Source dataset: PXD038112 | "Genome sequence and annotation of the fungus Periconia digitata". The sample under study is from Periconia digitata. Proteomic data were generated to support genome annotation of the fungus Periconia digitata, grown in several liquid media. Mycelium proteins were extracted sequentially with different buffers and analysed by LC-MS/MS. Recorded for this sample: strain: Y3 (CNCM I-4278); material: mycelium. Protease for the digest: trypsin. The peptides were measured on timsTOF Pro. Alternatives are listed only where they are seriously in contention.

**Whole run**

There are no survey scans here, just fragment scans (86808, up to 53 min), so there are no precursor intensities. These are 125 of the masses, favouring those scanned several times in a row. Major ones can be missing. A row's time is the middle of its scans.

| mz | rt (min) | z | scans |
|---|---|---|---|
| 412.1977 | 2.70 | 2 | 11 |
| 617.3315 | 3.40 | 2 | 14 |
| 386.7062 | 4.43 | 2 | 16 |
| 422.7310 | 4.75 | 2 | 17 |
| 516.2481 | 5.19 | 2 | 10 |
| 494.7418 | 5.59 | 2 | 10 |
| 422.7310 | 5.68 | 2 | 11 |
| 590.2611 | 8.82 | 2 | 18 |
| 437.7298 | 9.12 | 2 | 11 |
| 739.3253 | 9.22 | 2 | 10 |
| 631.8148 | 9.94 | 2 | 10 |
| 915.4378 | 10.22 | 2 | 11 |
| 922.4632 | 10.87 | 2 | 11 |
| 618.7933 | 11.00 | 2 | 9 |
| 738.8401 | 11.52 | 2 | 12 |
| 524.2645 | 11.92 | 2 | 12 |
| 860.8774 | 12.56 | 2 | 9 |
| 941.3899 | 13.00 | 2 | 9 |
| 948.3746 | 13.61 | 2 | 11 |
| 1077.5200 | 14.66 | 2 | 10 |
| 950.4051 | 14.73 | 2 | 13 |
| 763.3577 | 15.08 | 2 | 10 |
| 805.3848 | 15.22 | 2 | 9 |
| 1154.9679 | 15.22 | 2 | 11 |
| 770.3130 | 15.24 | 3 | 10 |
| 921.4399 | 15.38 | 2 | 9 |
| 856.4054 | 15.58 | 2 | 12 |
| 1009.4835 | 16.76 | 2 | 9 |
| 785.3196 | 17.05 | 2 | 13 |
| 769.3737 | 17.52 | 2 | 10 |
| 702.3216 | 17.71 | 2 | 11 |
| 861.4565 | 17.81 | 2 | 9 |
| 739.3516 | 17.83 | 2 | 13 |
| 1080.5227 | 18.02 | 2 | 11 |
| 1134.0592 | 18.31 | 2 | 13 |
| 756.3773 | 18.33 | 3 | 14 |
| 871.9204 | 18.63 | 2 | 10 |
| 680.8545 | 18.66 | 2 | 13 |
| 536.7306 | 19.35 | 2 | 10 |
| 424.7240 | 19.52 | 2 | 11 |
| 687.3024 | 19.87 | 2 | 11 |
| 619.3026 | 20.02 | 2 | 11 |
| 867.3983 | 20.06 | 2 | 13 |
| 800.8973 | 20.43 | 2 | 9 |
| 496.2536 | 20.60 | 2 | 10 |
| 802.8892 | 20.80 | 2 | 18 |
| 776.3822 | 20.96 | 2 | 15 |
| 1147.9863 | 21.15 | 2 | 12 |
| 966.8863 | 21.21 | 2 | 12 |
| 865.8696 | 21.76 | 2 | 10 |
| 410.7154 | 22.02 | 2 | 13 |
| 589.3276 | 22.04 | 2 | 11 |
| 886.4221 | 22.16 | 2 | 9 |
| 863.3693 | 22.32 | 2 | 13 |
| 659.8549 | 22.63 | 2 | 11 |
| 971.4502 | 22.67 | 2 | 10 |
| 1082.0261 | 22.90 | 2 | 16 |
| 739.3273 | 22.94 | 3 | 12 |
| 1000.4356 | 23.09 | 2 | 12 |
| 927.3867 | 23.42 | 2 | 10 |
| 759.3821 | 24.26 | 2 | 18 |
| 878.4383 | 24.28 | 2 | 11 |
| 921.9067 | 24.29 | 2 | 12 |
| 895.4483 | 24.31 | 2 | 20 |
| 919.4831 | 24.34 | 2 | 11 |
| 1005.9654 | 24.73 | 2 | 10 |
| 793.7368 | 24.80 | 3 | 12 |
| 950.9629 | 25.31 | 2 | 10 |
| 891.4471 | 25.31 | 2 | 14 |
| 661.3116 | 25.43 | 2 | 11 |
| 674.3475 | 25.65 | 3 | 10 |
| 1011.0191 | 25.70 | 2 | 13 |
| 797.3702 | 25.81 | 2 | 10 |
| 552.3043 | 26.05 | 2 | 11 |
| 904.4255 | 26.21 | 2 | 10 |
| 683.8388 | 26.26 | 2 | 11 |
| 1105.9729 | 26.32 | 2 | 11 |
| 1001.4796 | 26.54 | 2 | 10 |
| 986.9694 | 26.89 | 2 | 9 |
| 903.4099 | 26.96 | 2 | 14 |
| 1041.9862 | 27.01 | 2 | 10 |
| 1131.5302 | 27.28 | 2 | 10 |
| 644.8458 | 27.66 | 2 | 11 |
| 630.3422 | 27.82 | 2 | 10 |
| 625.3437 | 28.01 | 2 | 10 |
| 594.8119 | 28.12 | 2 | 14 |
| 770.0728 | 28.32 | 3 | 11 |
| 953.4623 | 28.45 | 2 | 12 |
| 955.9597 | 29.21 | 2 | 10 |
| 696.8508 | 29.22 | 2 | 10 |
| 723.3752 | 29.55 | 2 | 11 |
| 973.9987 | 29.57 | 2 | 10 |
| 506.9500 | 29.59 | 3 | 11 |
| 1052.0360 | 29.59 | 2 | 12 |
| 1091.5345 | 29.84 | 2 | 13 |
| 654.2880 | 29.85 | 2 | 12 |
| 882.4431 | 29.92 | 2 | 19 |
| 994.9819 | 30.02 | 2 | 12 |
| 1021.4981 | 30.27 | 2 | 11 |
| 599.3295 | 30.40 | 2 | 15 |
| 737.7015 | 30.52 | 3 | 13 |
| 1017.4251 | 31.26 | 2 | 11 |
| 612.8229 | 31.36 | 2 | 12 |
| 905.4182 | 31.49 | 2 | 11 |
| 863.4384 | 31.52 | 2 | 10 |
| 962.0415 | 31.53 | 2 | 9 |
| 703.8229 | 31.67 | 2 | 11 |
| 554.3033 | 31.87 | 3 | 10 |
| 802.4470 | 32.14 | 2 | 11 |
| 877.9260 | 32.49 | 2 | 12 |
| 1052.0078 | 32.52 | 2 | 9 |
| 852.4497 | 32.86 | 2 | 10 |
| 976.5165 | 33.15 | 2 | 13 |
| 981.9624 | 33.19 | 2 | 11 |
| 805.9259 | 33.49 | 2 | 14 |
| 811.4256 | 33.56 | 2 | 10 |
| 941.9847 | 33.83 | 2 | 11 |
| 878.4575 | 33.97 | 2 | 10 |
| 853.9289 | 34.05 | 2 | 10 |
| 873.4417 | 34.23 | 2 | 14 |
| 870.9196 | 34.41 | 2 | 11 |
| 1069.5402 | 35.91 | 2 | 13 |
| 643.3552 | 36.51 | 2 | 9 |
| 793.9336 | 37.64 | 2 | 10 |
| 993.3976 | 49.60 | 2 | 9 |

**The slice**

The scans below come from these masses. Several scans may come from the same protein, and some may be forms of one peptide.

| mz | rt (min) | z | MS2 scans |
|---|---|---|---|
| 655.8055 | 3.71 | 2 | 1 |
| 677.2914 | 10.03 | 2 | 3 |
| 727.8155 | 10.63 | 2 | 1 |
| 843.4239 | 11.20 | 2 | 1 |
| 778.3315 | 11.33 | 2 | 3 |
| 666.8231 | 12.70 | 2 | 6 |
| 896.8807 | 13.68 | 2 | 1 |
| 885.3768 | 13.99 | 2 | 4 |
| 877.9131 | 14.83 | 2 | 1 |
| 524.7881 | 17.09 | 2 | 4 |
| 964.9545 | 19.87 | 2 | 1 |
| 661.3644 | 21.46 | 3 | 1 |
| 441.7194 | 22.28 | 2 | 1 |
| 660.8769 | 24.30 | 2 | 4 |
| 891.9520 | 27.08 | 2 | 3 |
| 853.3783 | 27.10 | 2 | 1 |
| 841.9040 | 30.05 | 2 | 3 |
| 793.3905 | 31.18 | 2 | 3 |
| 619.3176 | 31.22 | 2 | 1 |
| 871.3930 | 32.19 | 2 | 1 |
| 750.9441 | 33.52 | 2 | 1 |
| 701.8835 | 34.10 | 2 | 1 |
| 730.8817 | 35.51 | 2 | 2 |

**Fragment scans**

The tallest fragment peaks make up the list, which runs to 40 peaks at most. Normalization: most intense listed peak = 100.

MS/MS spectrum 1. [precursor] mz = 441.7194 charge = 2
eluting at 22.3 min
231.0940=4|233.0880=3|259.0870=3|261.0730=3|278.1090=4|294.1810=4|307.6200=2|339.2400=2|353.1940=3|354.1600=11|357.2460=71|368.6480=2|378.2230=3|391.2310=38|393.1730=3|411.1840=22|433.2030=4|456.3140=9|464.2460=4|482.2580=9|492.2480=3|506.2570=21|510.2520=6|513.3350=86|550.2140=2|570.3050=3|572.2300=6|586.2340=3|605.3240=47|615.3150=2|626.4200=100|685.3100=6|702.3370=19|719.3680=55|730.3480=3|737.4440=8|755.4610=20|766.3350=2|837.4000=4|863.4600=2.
Putative peptide: YNVDPFK
Probability: 0.99
Source protein: holo-[acyl-carrier-protein] synthase (PDIGIT_LOCUS14328, A0A9W4XUI1)
Peak annotations: b2 (278.1090) | y2 (294.1810) | y3 (391.2310) | prec-NH3++ (433.2030) | y4 (506.2570) | b5-NH3 (572.2300) | y5 (605.3240) | y6-NH3 (702.3370) | y6 (719.3680)

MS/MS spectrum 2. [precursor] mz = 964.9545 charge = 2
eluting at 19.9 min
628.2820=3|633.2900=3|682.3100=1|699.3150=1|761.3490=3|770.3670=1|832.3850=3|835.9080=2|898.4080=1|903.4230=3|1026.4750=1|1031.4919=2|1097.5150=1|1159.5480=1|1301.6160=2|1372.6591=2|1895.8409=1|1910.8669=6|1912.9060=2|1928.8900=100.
Putative peptide: EELGQAAAQQAAQQASGDR
Probability: 0.99
Source protein: Protein AF-9 homolog (YAF9, A0A9W4U8N6)
Peak annotations: b6 (628.2820) | y6 (633.2900) | b7-NH3 (682.3100) | b7 (699.3150) | y7 (761.3490) | b8 (770.3670) | y8 (832.3850) | y17++ (835.9080) | b9 (898.4080) | y9 (903.4230) | b10 (1026.4750) | y10 (1031.4919) | b11 (1097.5150) | y11 (1159.5480) | y13 (1301.6160) | y14 (1372.6591) | prec (1928.8900)

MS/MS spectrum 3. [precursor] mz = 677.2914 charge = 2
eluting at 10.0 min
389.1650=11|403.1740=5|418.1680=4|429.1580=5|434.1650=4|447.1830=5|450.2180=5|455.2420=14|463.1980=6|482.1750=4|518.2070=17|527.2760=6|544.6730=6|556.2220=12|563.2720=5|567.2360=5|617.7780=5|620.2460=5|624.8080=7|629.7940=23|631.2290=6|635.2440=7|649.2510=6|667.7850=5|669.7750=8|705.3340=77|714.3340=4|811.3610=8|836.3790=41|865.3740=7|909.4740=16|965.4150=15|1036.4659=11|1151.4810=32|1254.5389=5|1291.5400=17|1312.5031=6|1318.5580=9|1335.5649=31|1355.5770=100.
Putative peptide: TTDAEMPASESSK
Probability: 0.99
Source protein: LsmAD domain-containing protein (PDIGIT_LOCUS11403, A0A9W4ULP9)
Peak annotations: b4 (389.1650) | y4 (450.2180) | b5 (518.2070) | y11-H2O++ (567.2360) | b6-H2O (631.2290) | b6 (649.2510) | y7 (705.3340) | y8 (836.3790) | y9 (965.4150) | y10 (1036.4659) | y11 (1151.4810)

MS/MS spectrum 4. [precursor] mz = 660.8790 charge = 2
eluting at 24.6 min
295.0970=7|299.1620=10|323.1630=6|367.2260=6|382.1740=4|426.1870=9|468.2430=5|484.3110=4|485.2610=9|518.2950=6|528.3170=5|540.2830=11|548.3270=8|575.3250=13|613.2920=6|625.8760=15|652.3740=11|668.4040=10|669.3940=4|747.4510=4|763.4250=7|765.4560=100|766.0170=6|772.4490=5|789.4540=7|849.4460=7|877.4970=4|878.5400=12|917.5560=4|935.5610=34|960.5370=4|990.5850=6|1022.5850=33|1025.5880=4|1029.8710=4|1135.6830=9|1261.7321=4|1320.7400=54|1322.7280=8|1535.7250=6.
Putative peptide: ANLSGLPGHITLK
Probability: 0.99
Source protein: LsmAD domain-containing protein (PDIGIT_LOCUS11403, A0A9W4ULP9)
Peak annotations: prec-NH3++ (652.3740) | y6 (668.4040) | y7-H2O (747.4510) | y7 (765.4560) | y8 (878.5400) | y9-H2O (917.5560) | y9 (935.5610) | y10 (1022.5850) | y11 (1135.6830)

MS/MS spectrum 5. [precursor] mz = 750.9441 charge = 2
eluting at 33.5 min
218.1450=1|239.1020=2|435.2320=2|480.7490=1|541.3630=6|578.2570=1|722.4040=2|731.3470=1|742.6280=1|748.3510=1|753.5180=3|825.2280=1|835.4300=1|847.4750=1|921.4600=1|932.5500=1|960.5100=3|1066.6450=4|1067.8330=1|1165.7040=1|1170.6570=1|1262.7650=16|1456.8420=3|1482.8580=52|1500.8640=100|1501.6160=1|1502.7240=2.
Putative peptide: HTPVPTDLVPILAK
Probability: 0.90
Source protein: LsmAD domain-containing protein (PDIGIT_LOCUS11403, A0A9W4ULP9)
Peak annotations: y2 (218.1450) | b4 (435.2320) | y5 (541.3630) | b7 (748.3510) | y7 (753.5180) | b9 (960.5100) | y10 (1066.6450) | y11 (1165.7040) | b11 (1170.6570) | y12 (1262.7650) | prec (1500.8640)

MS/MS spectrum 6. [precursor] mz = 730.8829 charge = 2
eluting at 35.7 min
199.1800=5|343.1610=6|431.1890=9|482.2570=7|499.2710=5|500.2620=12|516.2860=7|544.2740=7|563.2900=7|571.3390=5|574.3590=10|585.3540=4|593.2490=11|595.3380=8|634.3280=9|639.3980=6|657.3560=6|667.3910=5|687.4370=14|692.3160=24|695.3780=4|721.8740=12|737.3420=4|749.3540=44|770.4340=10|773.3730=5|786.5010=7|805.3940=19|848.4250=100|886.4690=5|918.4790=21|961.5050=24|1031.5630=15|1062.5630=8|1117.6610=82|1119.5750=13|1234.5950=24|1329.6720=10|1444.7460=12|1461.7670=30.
Putative peptide: LLDGTIVDASMLGR
Probability: 0.99
Source protein: holo-[acyl-carrier-protein] synthase (PDIGIT_LOCUS14328, A0A9W4XUI1)
Peak annotations: a2 (199.1800) | b5-H2O (482.2570) | b5 (500.2620) | y5 (563.2900) | b6-H2O (595.3380) | y6 (634.3280) | prec-H2O++ (721.8740) | y7 (749.3540) | y8 (848.4250) | y9 (961.5050) | y10 (1062.5630) | y11 (1119.5750) | y12 (1234.5950) | y13-H2O (1329.6720)

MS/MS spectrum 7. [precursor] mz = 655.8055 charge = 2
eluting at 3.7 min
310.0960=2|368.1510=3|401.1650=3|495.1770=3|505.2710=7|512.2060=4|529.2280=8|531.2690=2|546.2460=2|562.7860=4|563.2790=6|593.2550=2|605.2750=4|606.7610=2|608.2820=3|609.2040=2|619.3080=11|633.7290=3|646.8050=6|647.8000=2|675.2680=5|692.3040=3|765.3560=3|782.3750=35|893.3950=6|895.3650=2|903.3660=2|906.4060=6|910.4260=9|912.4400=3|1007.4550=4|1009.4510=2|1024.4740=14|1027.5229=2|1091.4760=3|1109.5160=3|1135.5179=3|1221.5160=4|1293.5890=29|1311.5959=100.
Putative peptide: TGQNQYNSGSVR
Probability: 0.99
Source protein: LsmAD domain-containing protein (PDIGIT_LOCUS11403, A0A9W4ULP9)
Peak annotations: y5 (505.2710) | b5-NH3 (512.2060) | b5 (529.2280) | y11++ (605.2750) | y6 (619.3080) | prec-H2O++ (646.8050) | b6-NH3 (675.2680) | b6 (692.3040) | y7-NH3 (765.3560) | y7 (782.3750) | y8-NH3 (893.3950) | y8 (910.4260) | y9-NH3 (1007.4550) | y9 (1024.4740) | y10-NH3 (1135.5179)

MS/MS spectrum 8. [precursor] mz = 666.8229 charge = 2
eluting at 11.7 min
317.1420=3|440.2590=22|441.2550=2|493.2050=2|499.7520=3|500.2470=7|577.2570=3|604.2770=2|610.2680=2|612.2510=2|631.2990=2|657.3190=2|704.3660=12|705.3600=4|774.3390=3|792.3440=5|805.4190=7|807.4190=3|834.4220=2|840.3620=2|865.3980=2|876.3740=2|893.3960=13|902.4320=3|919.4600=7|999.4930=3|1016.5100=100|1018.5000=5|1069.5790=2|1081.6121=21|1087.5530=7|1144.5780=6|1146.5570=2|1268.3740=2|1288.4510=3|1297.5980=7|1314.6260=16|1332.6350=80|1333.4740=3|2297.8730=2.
Putative peptide: STGAPNTYTPPAR
Probability: 0.99
Source protein: LsmAD domain-containing protein (PDIGIT_LOCUS11403, A0A9W4ULP9)
Peak annotations: b4 (317.1420) | y4 (440.2590) | y9-H2O++ (499.7520) | y9-NH3++ (500.2470) | internal PNTYT (577.2570) | b7-NH3 (612.2510) | y6 (704.3660) | b8-H2O (774.3390) | b8 (792.3440) | y7 (805.4190) | a9 (865.3980) | b9-NH3 (876.3740) | b9 (893.3960) | y8-NH3 (902.4320) | y8 (919.4600) | y9-NH3 (999.4930) | y9 (1016.5100) | y10 (1087.5530) | y11 (1144.5780)

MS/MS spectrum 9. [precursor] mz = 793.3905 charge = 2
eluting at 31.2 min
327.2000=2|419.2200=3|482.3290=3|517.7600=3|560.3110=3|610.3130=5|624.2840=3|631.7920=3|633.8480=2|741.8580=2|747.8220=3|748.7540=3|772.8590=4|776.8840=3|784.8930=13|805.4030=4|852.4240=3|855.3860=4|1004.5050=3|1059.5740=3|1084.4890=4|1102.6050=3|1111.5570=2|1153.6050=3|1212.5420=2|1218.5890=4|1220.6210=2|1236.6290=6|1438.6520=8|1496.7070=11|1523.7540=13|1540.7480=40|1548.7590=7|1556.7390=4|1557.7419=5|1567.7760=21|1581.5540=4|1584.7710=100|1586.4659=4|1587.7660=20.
Putative peptide: QPEGDPSLTTWLNK
Probability: 0.55
Source protein: Protein AF-9 homolog (YAF9, A0A9W4U8N6), if the peptide is right
Peak annotations: y4 (560.3110) | prec-NH3++ (784.8930) | y9 (1059.5740) | b11 (1212.5420)

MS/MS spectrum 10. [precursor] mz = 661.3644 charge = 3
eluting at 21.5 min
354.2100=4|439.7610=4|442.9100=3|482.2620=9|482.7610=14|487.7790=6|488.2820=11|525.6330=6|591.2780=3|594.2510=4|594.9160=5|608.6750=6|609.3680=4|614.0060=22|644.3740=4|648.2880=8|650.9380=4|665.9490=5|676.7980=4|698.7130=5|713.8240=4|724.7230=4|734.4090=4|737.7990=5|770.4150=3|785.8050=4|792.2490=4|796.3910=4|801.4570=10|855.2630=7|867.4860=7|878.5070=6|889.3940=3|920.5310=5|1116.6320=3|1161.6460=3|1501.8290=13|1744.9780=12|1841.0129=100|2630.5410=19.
Putative peptide: AAPAAVDVKPVPPPTNVKPN
Probability: 0.55
Source protein: LsmAD domain-containing protein (PDIGIT_LOCUS11403, A0A9W4ULP9), if the peptide is right
Peak annotations: y9++ (482.2620) | y12++ (644.3740) | b10 (920.5310) | b12 (1116.6320) | y14 (1501.8290)

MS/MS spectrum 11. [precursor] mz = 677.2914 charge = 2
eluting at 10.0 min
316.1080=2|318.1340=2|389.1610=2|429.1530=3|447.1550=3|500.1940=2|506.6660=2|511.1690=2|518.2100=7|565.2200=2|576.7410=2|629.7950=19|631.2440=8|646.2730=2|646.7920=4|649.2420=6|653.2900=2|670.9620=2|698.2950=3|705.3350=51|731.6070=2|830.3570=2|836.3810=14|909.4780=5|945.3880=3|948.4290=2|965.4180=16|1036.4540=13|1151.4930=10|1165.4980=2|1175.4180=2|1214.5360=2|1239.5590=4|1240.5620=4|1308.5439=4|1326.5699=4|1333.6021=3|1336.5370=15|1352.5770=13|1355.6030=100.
The same precursor as scan 3 and at about the same time. Shared peaks include that scan's b4, b5, b6, y7, y8, y9, y10 and y11.
Putative peptide: TTDAEMPASESSK
Probability: 0.90
Source protein: LsmAD domain-containing protein (PDIGIT_LOCUS11403, A0A9W4ULP9)
Peak annotations: b3 (318.1340) | b4 (389.1610) | internal DAEM (447.1550) | b5-H2O (500.1940) | b5 (518.2100) | b6-H2O (631.2440) | b6 (649.2420) | y7 (705.3350) | y8 (836.3810) | y9 (965.4180) | y10 (1036.4540) | y11 (1151.4930)

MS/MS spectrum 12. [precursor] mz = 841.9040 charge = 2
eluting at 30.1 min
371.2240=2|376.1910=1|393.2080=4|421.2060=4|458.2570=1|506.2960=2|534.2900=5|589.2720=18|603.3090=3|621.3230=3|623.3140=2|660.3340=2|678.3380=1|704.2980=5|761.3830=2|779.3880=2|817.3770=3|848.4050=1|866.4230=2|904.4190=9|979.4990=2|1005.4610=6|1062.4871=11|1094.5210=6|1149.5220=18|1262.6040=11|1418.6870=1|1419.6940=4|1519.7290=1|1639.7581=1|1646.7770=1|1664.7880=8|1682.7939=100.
Putative peptide: YTGVLSGTSLDPGEMR
Probability: 0.99
Source protein: LsmAD domain-containing protein (PDIGIT_LOCUS11403, A0A9W4ULP9)
Peak annotations: internal TGVL (371.2240) | a4 (393.2080) | b4 (421.2060) | a5 (506.2960) | b5 (534.2900) | y5 (589.2720) | b6-H2O (603.3090) | b6 (621.3230) | b7-H2O (660.3340) | b7 (678.3380) | y6 (704.2980) | b8-H2O (761.3830) | b8 (779.3880) | y7 (817.3770) | b9-H2O (848.4050) | b9 (866.4230) | y8 (904.4190) | b10 (979.4990) | y9 (1005.4610) | y10 (1062.4871) | b11 (1094.5210) | y11 (1149.5220) | y12 (1262.6040) | y14 (1418.6870) | y15 (1519.7290) | prec (1682.7939)

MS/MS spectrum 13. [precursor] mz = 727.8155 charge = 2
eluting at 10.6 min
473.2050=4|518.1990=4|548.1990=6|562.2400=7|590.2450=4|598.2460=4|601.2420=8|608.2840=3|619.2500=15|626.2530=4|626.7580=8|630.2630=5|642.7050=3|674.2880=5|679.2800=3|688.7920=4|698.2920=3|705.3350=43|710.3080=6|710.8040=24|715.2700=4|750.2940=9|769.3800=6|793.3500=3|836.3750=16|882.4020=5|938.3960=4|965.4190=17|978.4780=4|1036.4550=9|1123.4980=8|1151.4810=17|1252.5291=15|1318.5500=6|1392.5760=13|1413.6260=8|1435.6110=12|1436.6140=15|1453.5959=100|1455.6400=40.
Relative to scan 3, the neutral mass is about 101.05 Da heavier. Recurring here: that scan's y7, y8, y9, y10 and y11. Moved by the same mass: that scan's b5 to 619.2500 (b6 here), b6 to 750.2940 (b7 here).
Putative peptide: TTTDAEMPASESSK
Probability: 0.99
Source protein: LsmAD domain-containing protein (PDIGIT_LOCUS11403, A0A9W4ULP9)
Peak annotations: b6-H2O (601.2420) | y6 (608.2840) | b6 (619.2500) | y7 (705.3350) | b7 (750.2940) | y8 (836.3750) | y9 (965.4190) | y10 (1036.4550) | y11 (1151.4810) | y12 (1252.5291)

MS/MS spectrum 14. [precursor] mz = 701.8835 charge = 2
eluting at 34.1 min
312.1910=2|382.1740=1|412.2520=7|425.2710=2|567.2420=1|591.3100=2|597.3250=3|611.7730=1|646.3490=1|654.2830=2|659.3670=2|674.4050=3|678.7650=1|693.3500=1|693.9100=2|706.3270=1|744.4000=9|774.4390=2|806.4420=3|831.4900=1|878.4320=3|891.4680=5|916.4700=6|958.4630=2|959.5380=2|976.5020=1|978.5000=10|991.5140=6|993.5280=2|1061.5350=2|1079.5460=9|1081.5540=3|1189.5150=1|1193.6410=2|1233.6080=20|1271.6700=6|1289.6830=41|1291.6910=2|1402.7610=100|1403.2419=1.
Putative peptide: IPITSFFGGAPPAK
Probability: 0.99
Source protein: LsmAD domain-containing protein (PDIGIT_LOCUS11403, A0A9W4ULP9)
Peak annotations: internal PIT (312.1910) | internal SFF (382.1740) | y4 (412.2520) | b4 (425.2710) | y7 (597.3250) | b6 (659.3670) | y8 (744.4000) | b7 (806.4420) | y9 (891.4680) | y10 (978.5000) | b10 (991.5140) | y11-H2O (1061.5350) | y11 (1079.5460) | y13-H2O (1271.6700) | y13 (1289.6830) | prec (1402.7610)

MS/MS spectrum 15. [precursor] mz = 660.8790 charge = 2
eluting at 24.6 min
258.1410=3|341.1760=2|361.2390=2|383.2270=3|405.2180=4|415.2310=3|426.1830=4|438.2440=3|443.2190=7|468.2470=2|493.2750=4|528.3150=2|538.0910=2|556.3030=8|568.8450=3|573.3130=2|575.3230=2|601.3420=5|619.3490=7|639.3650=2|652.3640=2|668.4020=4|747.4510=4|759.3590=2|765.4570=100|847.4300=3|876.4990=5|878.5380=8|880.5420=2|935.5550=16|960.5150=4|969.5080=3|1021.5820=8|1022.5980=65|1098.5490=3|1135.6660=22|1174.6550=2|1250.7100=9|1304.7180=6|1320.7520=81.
The same precursor as scan 4 and at about the same time. Shared peaks include that scan's y6, y7, y8, y9, y10 and y11.
Putative peptide: ANLSGLPGHITLK
Probability: 0.99
Source protein: LsmAD domain-containing protein (PDIGIT_LOCUS11403, A0A9W4ULP9)
Peak annotations: internal LSG (258.1410) | y3 (361.2390) | y7++ (383.2270) | internal LPGH (405.2180) | b5 (443.2190) | b6 (556.3030) | internal PGHITL (619.3490) | prec-NH3++ (652.3640) | y6 (668.4020) | y7-H2O (747.4510) | y7 (765.4570) | b9 (847.4300) | y8 (878.5380) | y9 (935.5550) | b10 (960.5150) | y10 (1022.5980) | y11 (1135.6660) | b12 (1174.6550) | prec (1320.7520)

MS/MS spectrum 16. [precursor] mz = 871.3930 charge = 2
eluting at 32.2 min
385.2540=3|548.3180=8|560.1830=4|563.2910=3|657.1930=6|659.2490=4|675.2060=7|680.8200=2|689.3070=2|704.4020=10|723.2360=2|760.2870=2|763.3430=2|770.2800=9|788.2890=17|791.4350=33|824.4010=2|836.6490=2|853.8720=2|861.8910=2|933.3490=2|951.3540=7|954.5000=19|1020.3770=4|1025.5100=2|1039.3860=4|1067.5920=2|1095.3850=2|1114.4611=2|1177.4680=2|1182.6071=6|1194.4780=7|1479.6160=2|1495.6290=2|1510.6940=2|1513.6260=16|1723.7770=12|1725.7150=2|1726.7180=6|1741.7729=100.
Putative peptide: EGDEEDLYSGVYRPL
Probability: 0.99
Source protein: LsmAD domain-containing protein (PDIGIT_LOCUS11403, A0A9W4ULP9)
Peak annotations: y3 (385.2540) | y4 (548.3180) | b5 (560.1830) | b6-H2O (657.1930) | b6 (675.2060) | y6 (704.4020) | b7-H2O (770.2800) | b7 (788.2890) | y7 (791.4350) | b8-H2O (933.3490) | b8 (951.3540) | y8 (954.5000) | b9-H2O (1020.3770) | y9 (1067.5920) | y10 (1182.6071) | b11 (1194.4780) | b13-H2O (1495.6290) | b13 (1513.6260) | prec (1741.7729)

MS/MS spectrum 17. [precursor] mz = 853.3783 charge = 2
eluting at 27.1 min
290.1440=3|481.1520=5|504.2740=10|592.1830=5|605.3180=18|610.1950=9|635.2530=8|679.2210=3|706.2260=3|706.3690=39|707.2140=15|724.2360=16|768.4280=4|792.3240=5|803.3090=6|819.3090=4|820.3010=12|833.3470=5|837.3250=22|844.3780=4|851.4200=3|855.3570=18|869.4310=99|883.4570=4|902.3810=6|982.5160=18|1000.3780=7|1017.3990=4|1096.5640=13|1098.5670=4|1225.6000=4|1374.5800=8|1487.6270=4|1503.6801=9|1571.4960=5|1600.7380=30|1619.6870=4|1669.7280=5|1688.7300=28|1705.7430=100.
Putative peptide: SDYDENIYTTTIDR
Probability: 0.99
Source protein: LsmAD domain-containing protein (PDIGIT_LOCUS11403, A0A9W4ULP9)
Peak annotations: y2 (290.1440) | b4 (481.1520) | y4 (504.2740) | b5-H2O (592.1830) | y5 (605.3180) | b5 (610.1950) | b6-H2O (706.2260) | y6 (706.3690) | b6-NH3 (707.2140) | b6 (724.2360) | b7-H2O (819.3090) | b7-NH3 (820.3010) | b7 (837.3250) | prec-H2O++ (844.3780) | y7-H2O (851.4200) | y7 (869.4310) | y8 (982.5160) | b8 (1000.3780) | y9 (1096.5640) | y10 (1225.6000) | y12 (1503.6801) | prec (1705.7430)

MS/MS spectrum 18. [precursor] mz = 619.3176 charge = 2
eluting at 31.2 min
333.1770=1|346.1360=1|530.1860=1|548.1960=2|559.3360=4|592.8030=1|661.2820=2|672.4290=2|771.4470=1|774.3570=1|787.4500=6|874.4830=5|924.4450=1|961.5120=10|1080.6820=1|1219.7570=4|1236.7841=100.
Putative peptide: EFSSDLLIDAK
Probability: 0.99
Source protein: holo-[acyl-carrier-protein] synthase (PDIGIT_LOCUS14328, A0A9W4XUI1)
Peak annotations: y3 (333.1770) | b3-H2O (346.1360) | b5-H2O (548.1960) | y5 (559.3360) | b6-H2O (661.2820) | y6 (672.4290) | b7-H2O (774.3570) | y7 (787.4500) | y8 (874.4830) | y9 (961.5120)

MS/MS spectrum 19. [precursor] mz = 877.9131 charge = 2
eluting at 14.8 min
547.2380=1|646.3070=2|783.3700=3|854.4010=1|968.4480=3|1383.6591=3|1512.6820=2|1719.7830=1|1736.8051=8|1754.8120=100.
Putative peptide: EIEGSSALNAHVNEER
Probability: 0.90
Source protein: LsmAD domain-containing protein (PDIGIT_LOCUS11403, A0A9W4ULP9)
Peak annotations: y4 (547.2380) | y5 (646.3070) | y6 (783.3700) | y7 (854.4010) | y8 (968.4480) | y13 (1383.6591) | y14 (1512.6820) | prec (1754.8120)

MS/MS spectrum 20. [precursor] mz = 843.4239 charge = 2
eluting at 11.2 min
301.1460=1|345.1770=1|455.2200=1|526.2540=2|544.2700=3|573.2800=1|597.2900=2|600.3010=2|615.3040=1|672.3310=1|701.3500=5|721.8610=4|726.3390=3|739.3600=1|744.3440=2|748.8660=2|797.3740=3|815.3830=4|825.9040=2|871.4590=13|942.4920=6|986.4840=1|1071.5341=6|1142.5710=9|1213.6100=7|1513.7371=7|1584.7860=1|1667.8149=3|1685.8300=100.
Putative peptide: TAATQAAEAGLTSQHTK
Probability: 0.99
Source protein: Protein kinase domain-containing protein (PDIGIT_LOCUS10471, A0A9W4UKI4)
Peak annotations: internal ATQ (301.1460) | b4 (345.1770) | b5-H2O (455.2200) | b6-H2O (526.2540) | b6 (544.2700) | b7-H2O (597.2900) | y5 (600.3010) | b7 (615.3040) | y6 (701.3500) | y14++ (721.8610) | b8-H2O (726.3390) | b8 (744.3440) | y15-NH3++ (748.8660) | b9-H2O (797.3740) | b9 (815.3830) | y8 (871.4590) | y9 (942.4920) | y10 (1071.5341) | y11 (1142.5710) | y12 (1213.6100) | y15 (1513.7371) | y16 (1584.7860) | prec (1685.8300)

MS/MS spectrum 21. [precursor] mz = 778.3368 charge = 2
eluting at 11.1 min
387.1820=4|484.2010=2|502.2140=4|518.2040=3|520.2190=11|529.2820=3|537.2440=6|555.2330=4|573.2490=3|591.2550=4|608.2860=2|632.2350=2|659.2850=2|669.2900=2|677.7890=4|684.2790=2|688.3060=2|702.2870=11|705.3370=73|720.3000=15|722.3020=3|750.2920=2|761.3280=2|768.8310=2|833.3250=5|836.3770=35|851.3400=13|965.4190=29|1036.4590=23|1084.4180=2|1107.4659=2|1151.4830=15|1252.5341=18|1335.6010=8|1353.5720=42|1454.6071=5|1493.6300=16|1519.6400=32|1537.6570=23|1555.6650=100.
Against scan 13, the neutral mass is about 101.04 Da heavier. Shared peaks include that scan's y6, y7, y8, y9, y10, y11 and y12. Shifted by that mass: scan 13's b6 to 720.3000 (b7 here), b7 to 851.3400 (b8 here).
Putative peptide: TTTTDAEMPASESSK
Probability: 0.99
Source protein: LsmAD domain-containing protein (PDIGIT_LOCUS11403, A0A9W4ULP9)
Peak annotations: b4-H2O (387.1820) | b5-H2O (502.2140) | b5 (520.2190) | y5 (537.2440) | b6-H2O (573.2490) | b6 (591.2550) | y6 (608.2860) | y7-NH3 (688.3060) | b7-H2O (702.2870) | y7 (705.3370) | b7 (720.3000) | b8-H2O (833.3250) | y8 (836.3770) | b8 (851.3400) | y9 (965.4190) | y10 (1036.4590) | y11 (1151.4830) | y12 (1252.5341) | y13 (1353.5720) | y14 (1454.6071) | prec (1555.6650)

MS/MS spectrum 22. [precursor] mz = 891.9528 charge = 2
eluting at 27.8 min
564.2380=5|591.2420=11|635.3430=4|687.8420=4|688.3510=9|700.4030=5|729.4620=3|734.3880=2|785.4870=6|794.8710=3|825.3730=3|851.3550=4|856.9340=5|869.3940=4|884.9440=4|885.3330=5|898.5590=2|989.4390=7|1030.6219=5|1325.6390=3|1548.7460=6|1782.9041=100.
Putative peptide: AFEENYMIGVAVKPSK
Probability: 0.60
Source protein: holo-[acyl-carrier-protein] synthase (PDIGIT_LOCUS14328, A0A9W4XUI1), if the peptide is right
Peak annotations: b5 (591.2420) | y8 (785.4870) | b7 (885.3330) | y9 (898.5590) | prec (1782.9041)

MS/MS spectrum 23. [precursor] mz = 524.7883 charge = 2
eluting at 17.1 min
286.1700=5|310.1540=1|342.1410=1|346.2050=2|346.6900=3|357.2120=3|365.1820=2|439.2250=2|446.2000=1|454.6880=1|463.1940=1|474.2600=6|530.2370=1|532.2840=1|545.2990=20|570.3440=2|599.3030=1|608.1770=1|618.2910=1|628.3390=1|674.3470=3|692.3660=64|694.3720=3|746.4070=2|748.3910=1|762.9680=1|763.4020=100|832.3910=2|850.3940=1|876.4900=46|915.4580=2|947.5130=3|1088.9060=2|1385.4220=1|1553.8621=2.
Putative peptide: unidentified

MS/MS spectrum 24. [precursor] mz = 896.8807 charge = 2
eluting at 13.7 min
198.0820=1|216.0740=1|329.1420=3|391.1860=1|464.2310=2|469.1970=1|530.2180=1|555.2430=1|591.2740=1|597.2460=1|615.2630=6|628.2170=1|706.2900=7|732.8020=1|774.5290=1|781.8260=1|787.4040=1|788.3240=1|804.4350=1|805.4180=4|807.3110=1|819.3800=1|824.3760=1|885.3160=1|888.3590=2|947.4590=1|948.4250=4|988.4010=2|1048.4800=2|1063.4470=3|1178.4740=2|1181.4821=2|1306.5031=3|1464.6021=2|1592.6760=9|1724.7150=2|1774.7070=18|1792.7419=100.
Putative peptide: AEQSAQDDELDEADTR
Probability: 0.90
Source protein: Uncharacterized protein (PDIGIT_LOCUS6451, A0A9W4UBS0)
Peak annotations: b3 (329.1420) | y3 (391.1860) | b5-H2O (469.1970) | y5 (591.2740) | b6 (615.2630) | y6 (706.2900) | y13++ (732.8020) | y14-NH3++ (788.3240) | y7 (819.3800) | prec-NH3++ (888.3590) | y8 (948.4250) | y9 (1063.4470) | y10 (1178.4740) | y13 (1464.6021) | y14 (1592.6760) | prec (1792.7419)

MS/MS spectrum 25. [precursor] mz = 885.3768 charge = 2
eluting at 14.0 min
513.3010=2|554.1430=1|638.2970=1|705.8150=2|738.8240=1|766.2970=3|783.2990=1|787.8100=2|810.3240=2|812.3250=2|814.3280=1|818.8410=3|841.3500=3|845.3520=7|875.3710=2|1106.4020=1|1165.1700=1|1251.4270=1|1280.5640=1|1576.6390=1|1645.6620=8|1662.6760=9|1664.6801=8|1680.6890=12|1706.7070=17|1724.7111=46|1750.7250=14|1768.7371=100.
Putative peptide: no reliable match

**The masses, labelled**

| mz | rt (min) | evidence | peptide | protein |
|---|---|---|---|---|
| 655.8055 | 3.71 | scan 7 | TGQNQYNSGSVR | LsmAD domain-containing protein (A0A9W4ULP9) |
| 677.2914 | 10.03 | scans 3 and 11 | TTDAEMPASESSK | LsmAD domain-containing protein (A0A9W4ULP9) |
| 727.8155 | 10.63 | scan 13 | TTTDAEMPASESSK | LsmAD domain-containing protein (A0A9W4ULP9) |
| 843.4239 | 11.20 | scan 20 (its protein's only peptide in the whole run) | TAATQAAEAGLTSQHTK | Protein kinase domain-containing protein (A0A9W4UKI4) (rests on one peptide) |
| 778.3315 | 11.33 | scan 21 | TTTTDAEMPASESSK | LsmAD domain-containing protein (A0A9W4ULP9) |
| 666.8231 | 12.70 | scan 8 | STGAPNTYTPPAR | LsmAD domain-containing protein (A0A9W4ULP9) |
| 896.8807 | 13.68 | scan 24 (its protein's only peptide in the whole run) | AEQSAQDDELDEADTR | Uncharacterized protein (A0A9W4UBS0) (rests on one peptide) |
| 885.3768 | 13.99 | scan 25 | no label | - |
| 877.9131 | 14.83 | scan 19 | EIEGSSALNAHVNEER | LsmAD domain-containing protein (A0A9W4ULP9) |
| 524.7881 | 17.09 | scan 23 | no label | - |
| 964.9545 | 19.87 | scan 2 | EELGQAAAQQAAQQASGDR | YAF9 |
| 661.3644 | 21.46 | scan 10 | AAPAAVDVKPVPPPTNVKPN (uncertain) | LsmAD domain-containing protein (A0A9W4ULP9), if the peptide is right |
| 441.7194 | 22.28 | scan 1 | YNVDPFK | holo-[acyl-carrier-protein] synthase (A0A9W4XUI1) |
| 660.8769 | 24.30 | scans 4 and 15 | ANLSGLPGHITLK | LsmAD domain-containing protein (A0A9W4ULP9) |
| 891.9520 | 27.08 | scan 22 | AFEENYMIGVAVKPSK (uncertain) | holo-[acyl-carrier-protein] synthase (A0A9W4XUI1), if the peptide is right |
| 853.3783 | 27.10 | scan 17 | SDYDENIYTTTIDR | LsmAD domain-containing protein (A0A9W4ULP9) |
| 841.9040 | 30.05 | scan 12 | YTGVLSGTSLDPGEMR | LsmAD domain-containing protein (A0A9W4ULP9) |
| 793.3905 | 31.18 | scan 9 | QPEGDPSLTTWLNK (uncertain) | YAF9, if the peptide is right |
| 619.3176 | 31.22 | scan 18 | EFSSDLLIDAK | holo-[acyl-carrier-protein] synthase (A0A9W4XUI1) |
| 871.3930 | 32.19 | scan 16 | EGDEEDLYSGVYRPL | LsmAD domain-containing protein (A0A9W4ULP9) |
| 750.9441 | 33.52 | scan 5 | HTPVPTDLVPILAK | LsmAD domain-containing protein (A0A9W4ULP9) |
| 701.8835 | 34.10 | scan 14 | IPITSFFGGAPPAK | LsmAD domain-containing protein (A0A9W4ULP9) |
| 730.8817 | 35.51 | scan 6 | LLDGTIVDASMLGR | holo-[acyl-carrier-protein] synthase (A0A9W4XUI1) |

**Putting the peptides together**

- Scans 1, 6 and 18: 3 peptides of holo-[acyl-carrier-protein] synthase (PDIGIT_LOCUS14328, A0A9W4XUI1). These scans cover residues 176-196 and 218-228 of its 345 residues. Scan 22 may belong here too.
- Scans 3, 4, 5, 7, 8, 11, 12, 13, 14, 15, 16, 17, 19 and 21: 12 peptides of LsmAD domain-containing protein (PDIGIT_LOCUS11403, A0A9W4ULP9). These scans cover residues 113-125, 130-145, 267-280, 298-313, 322-349, 408-422, 514-527, 592-603 and 722-735 of its 1092 residues. Scan 10 may belong here too.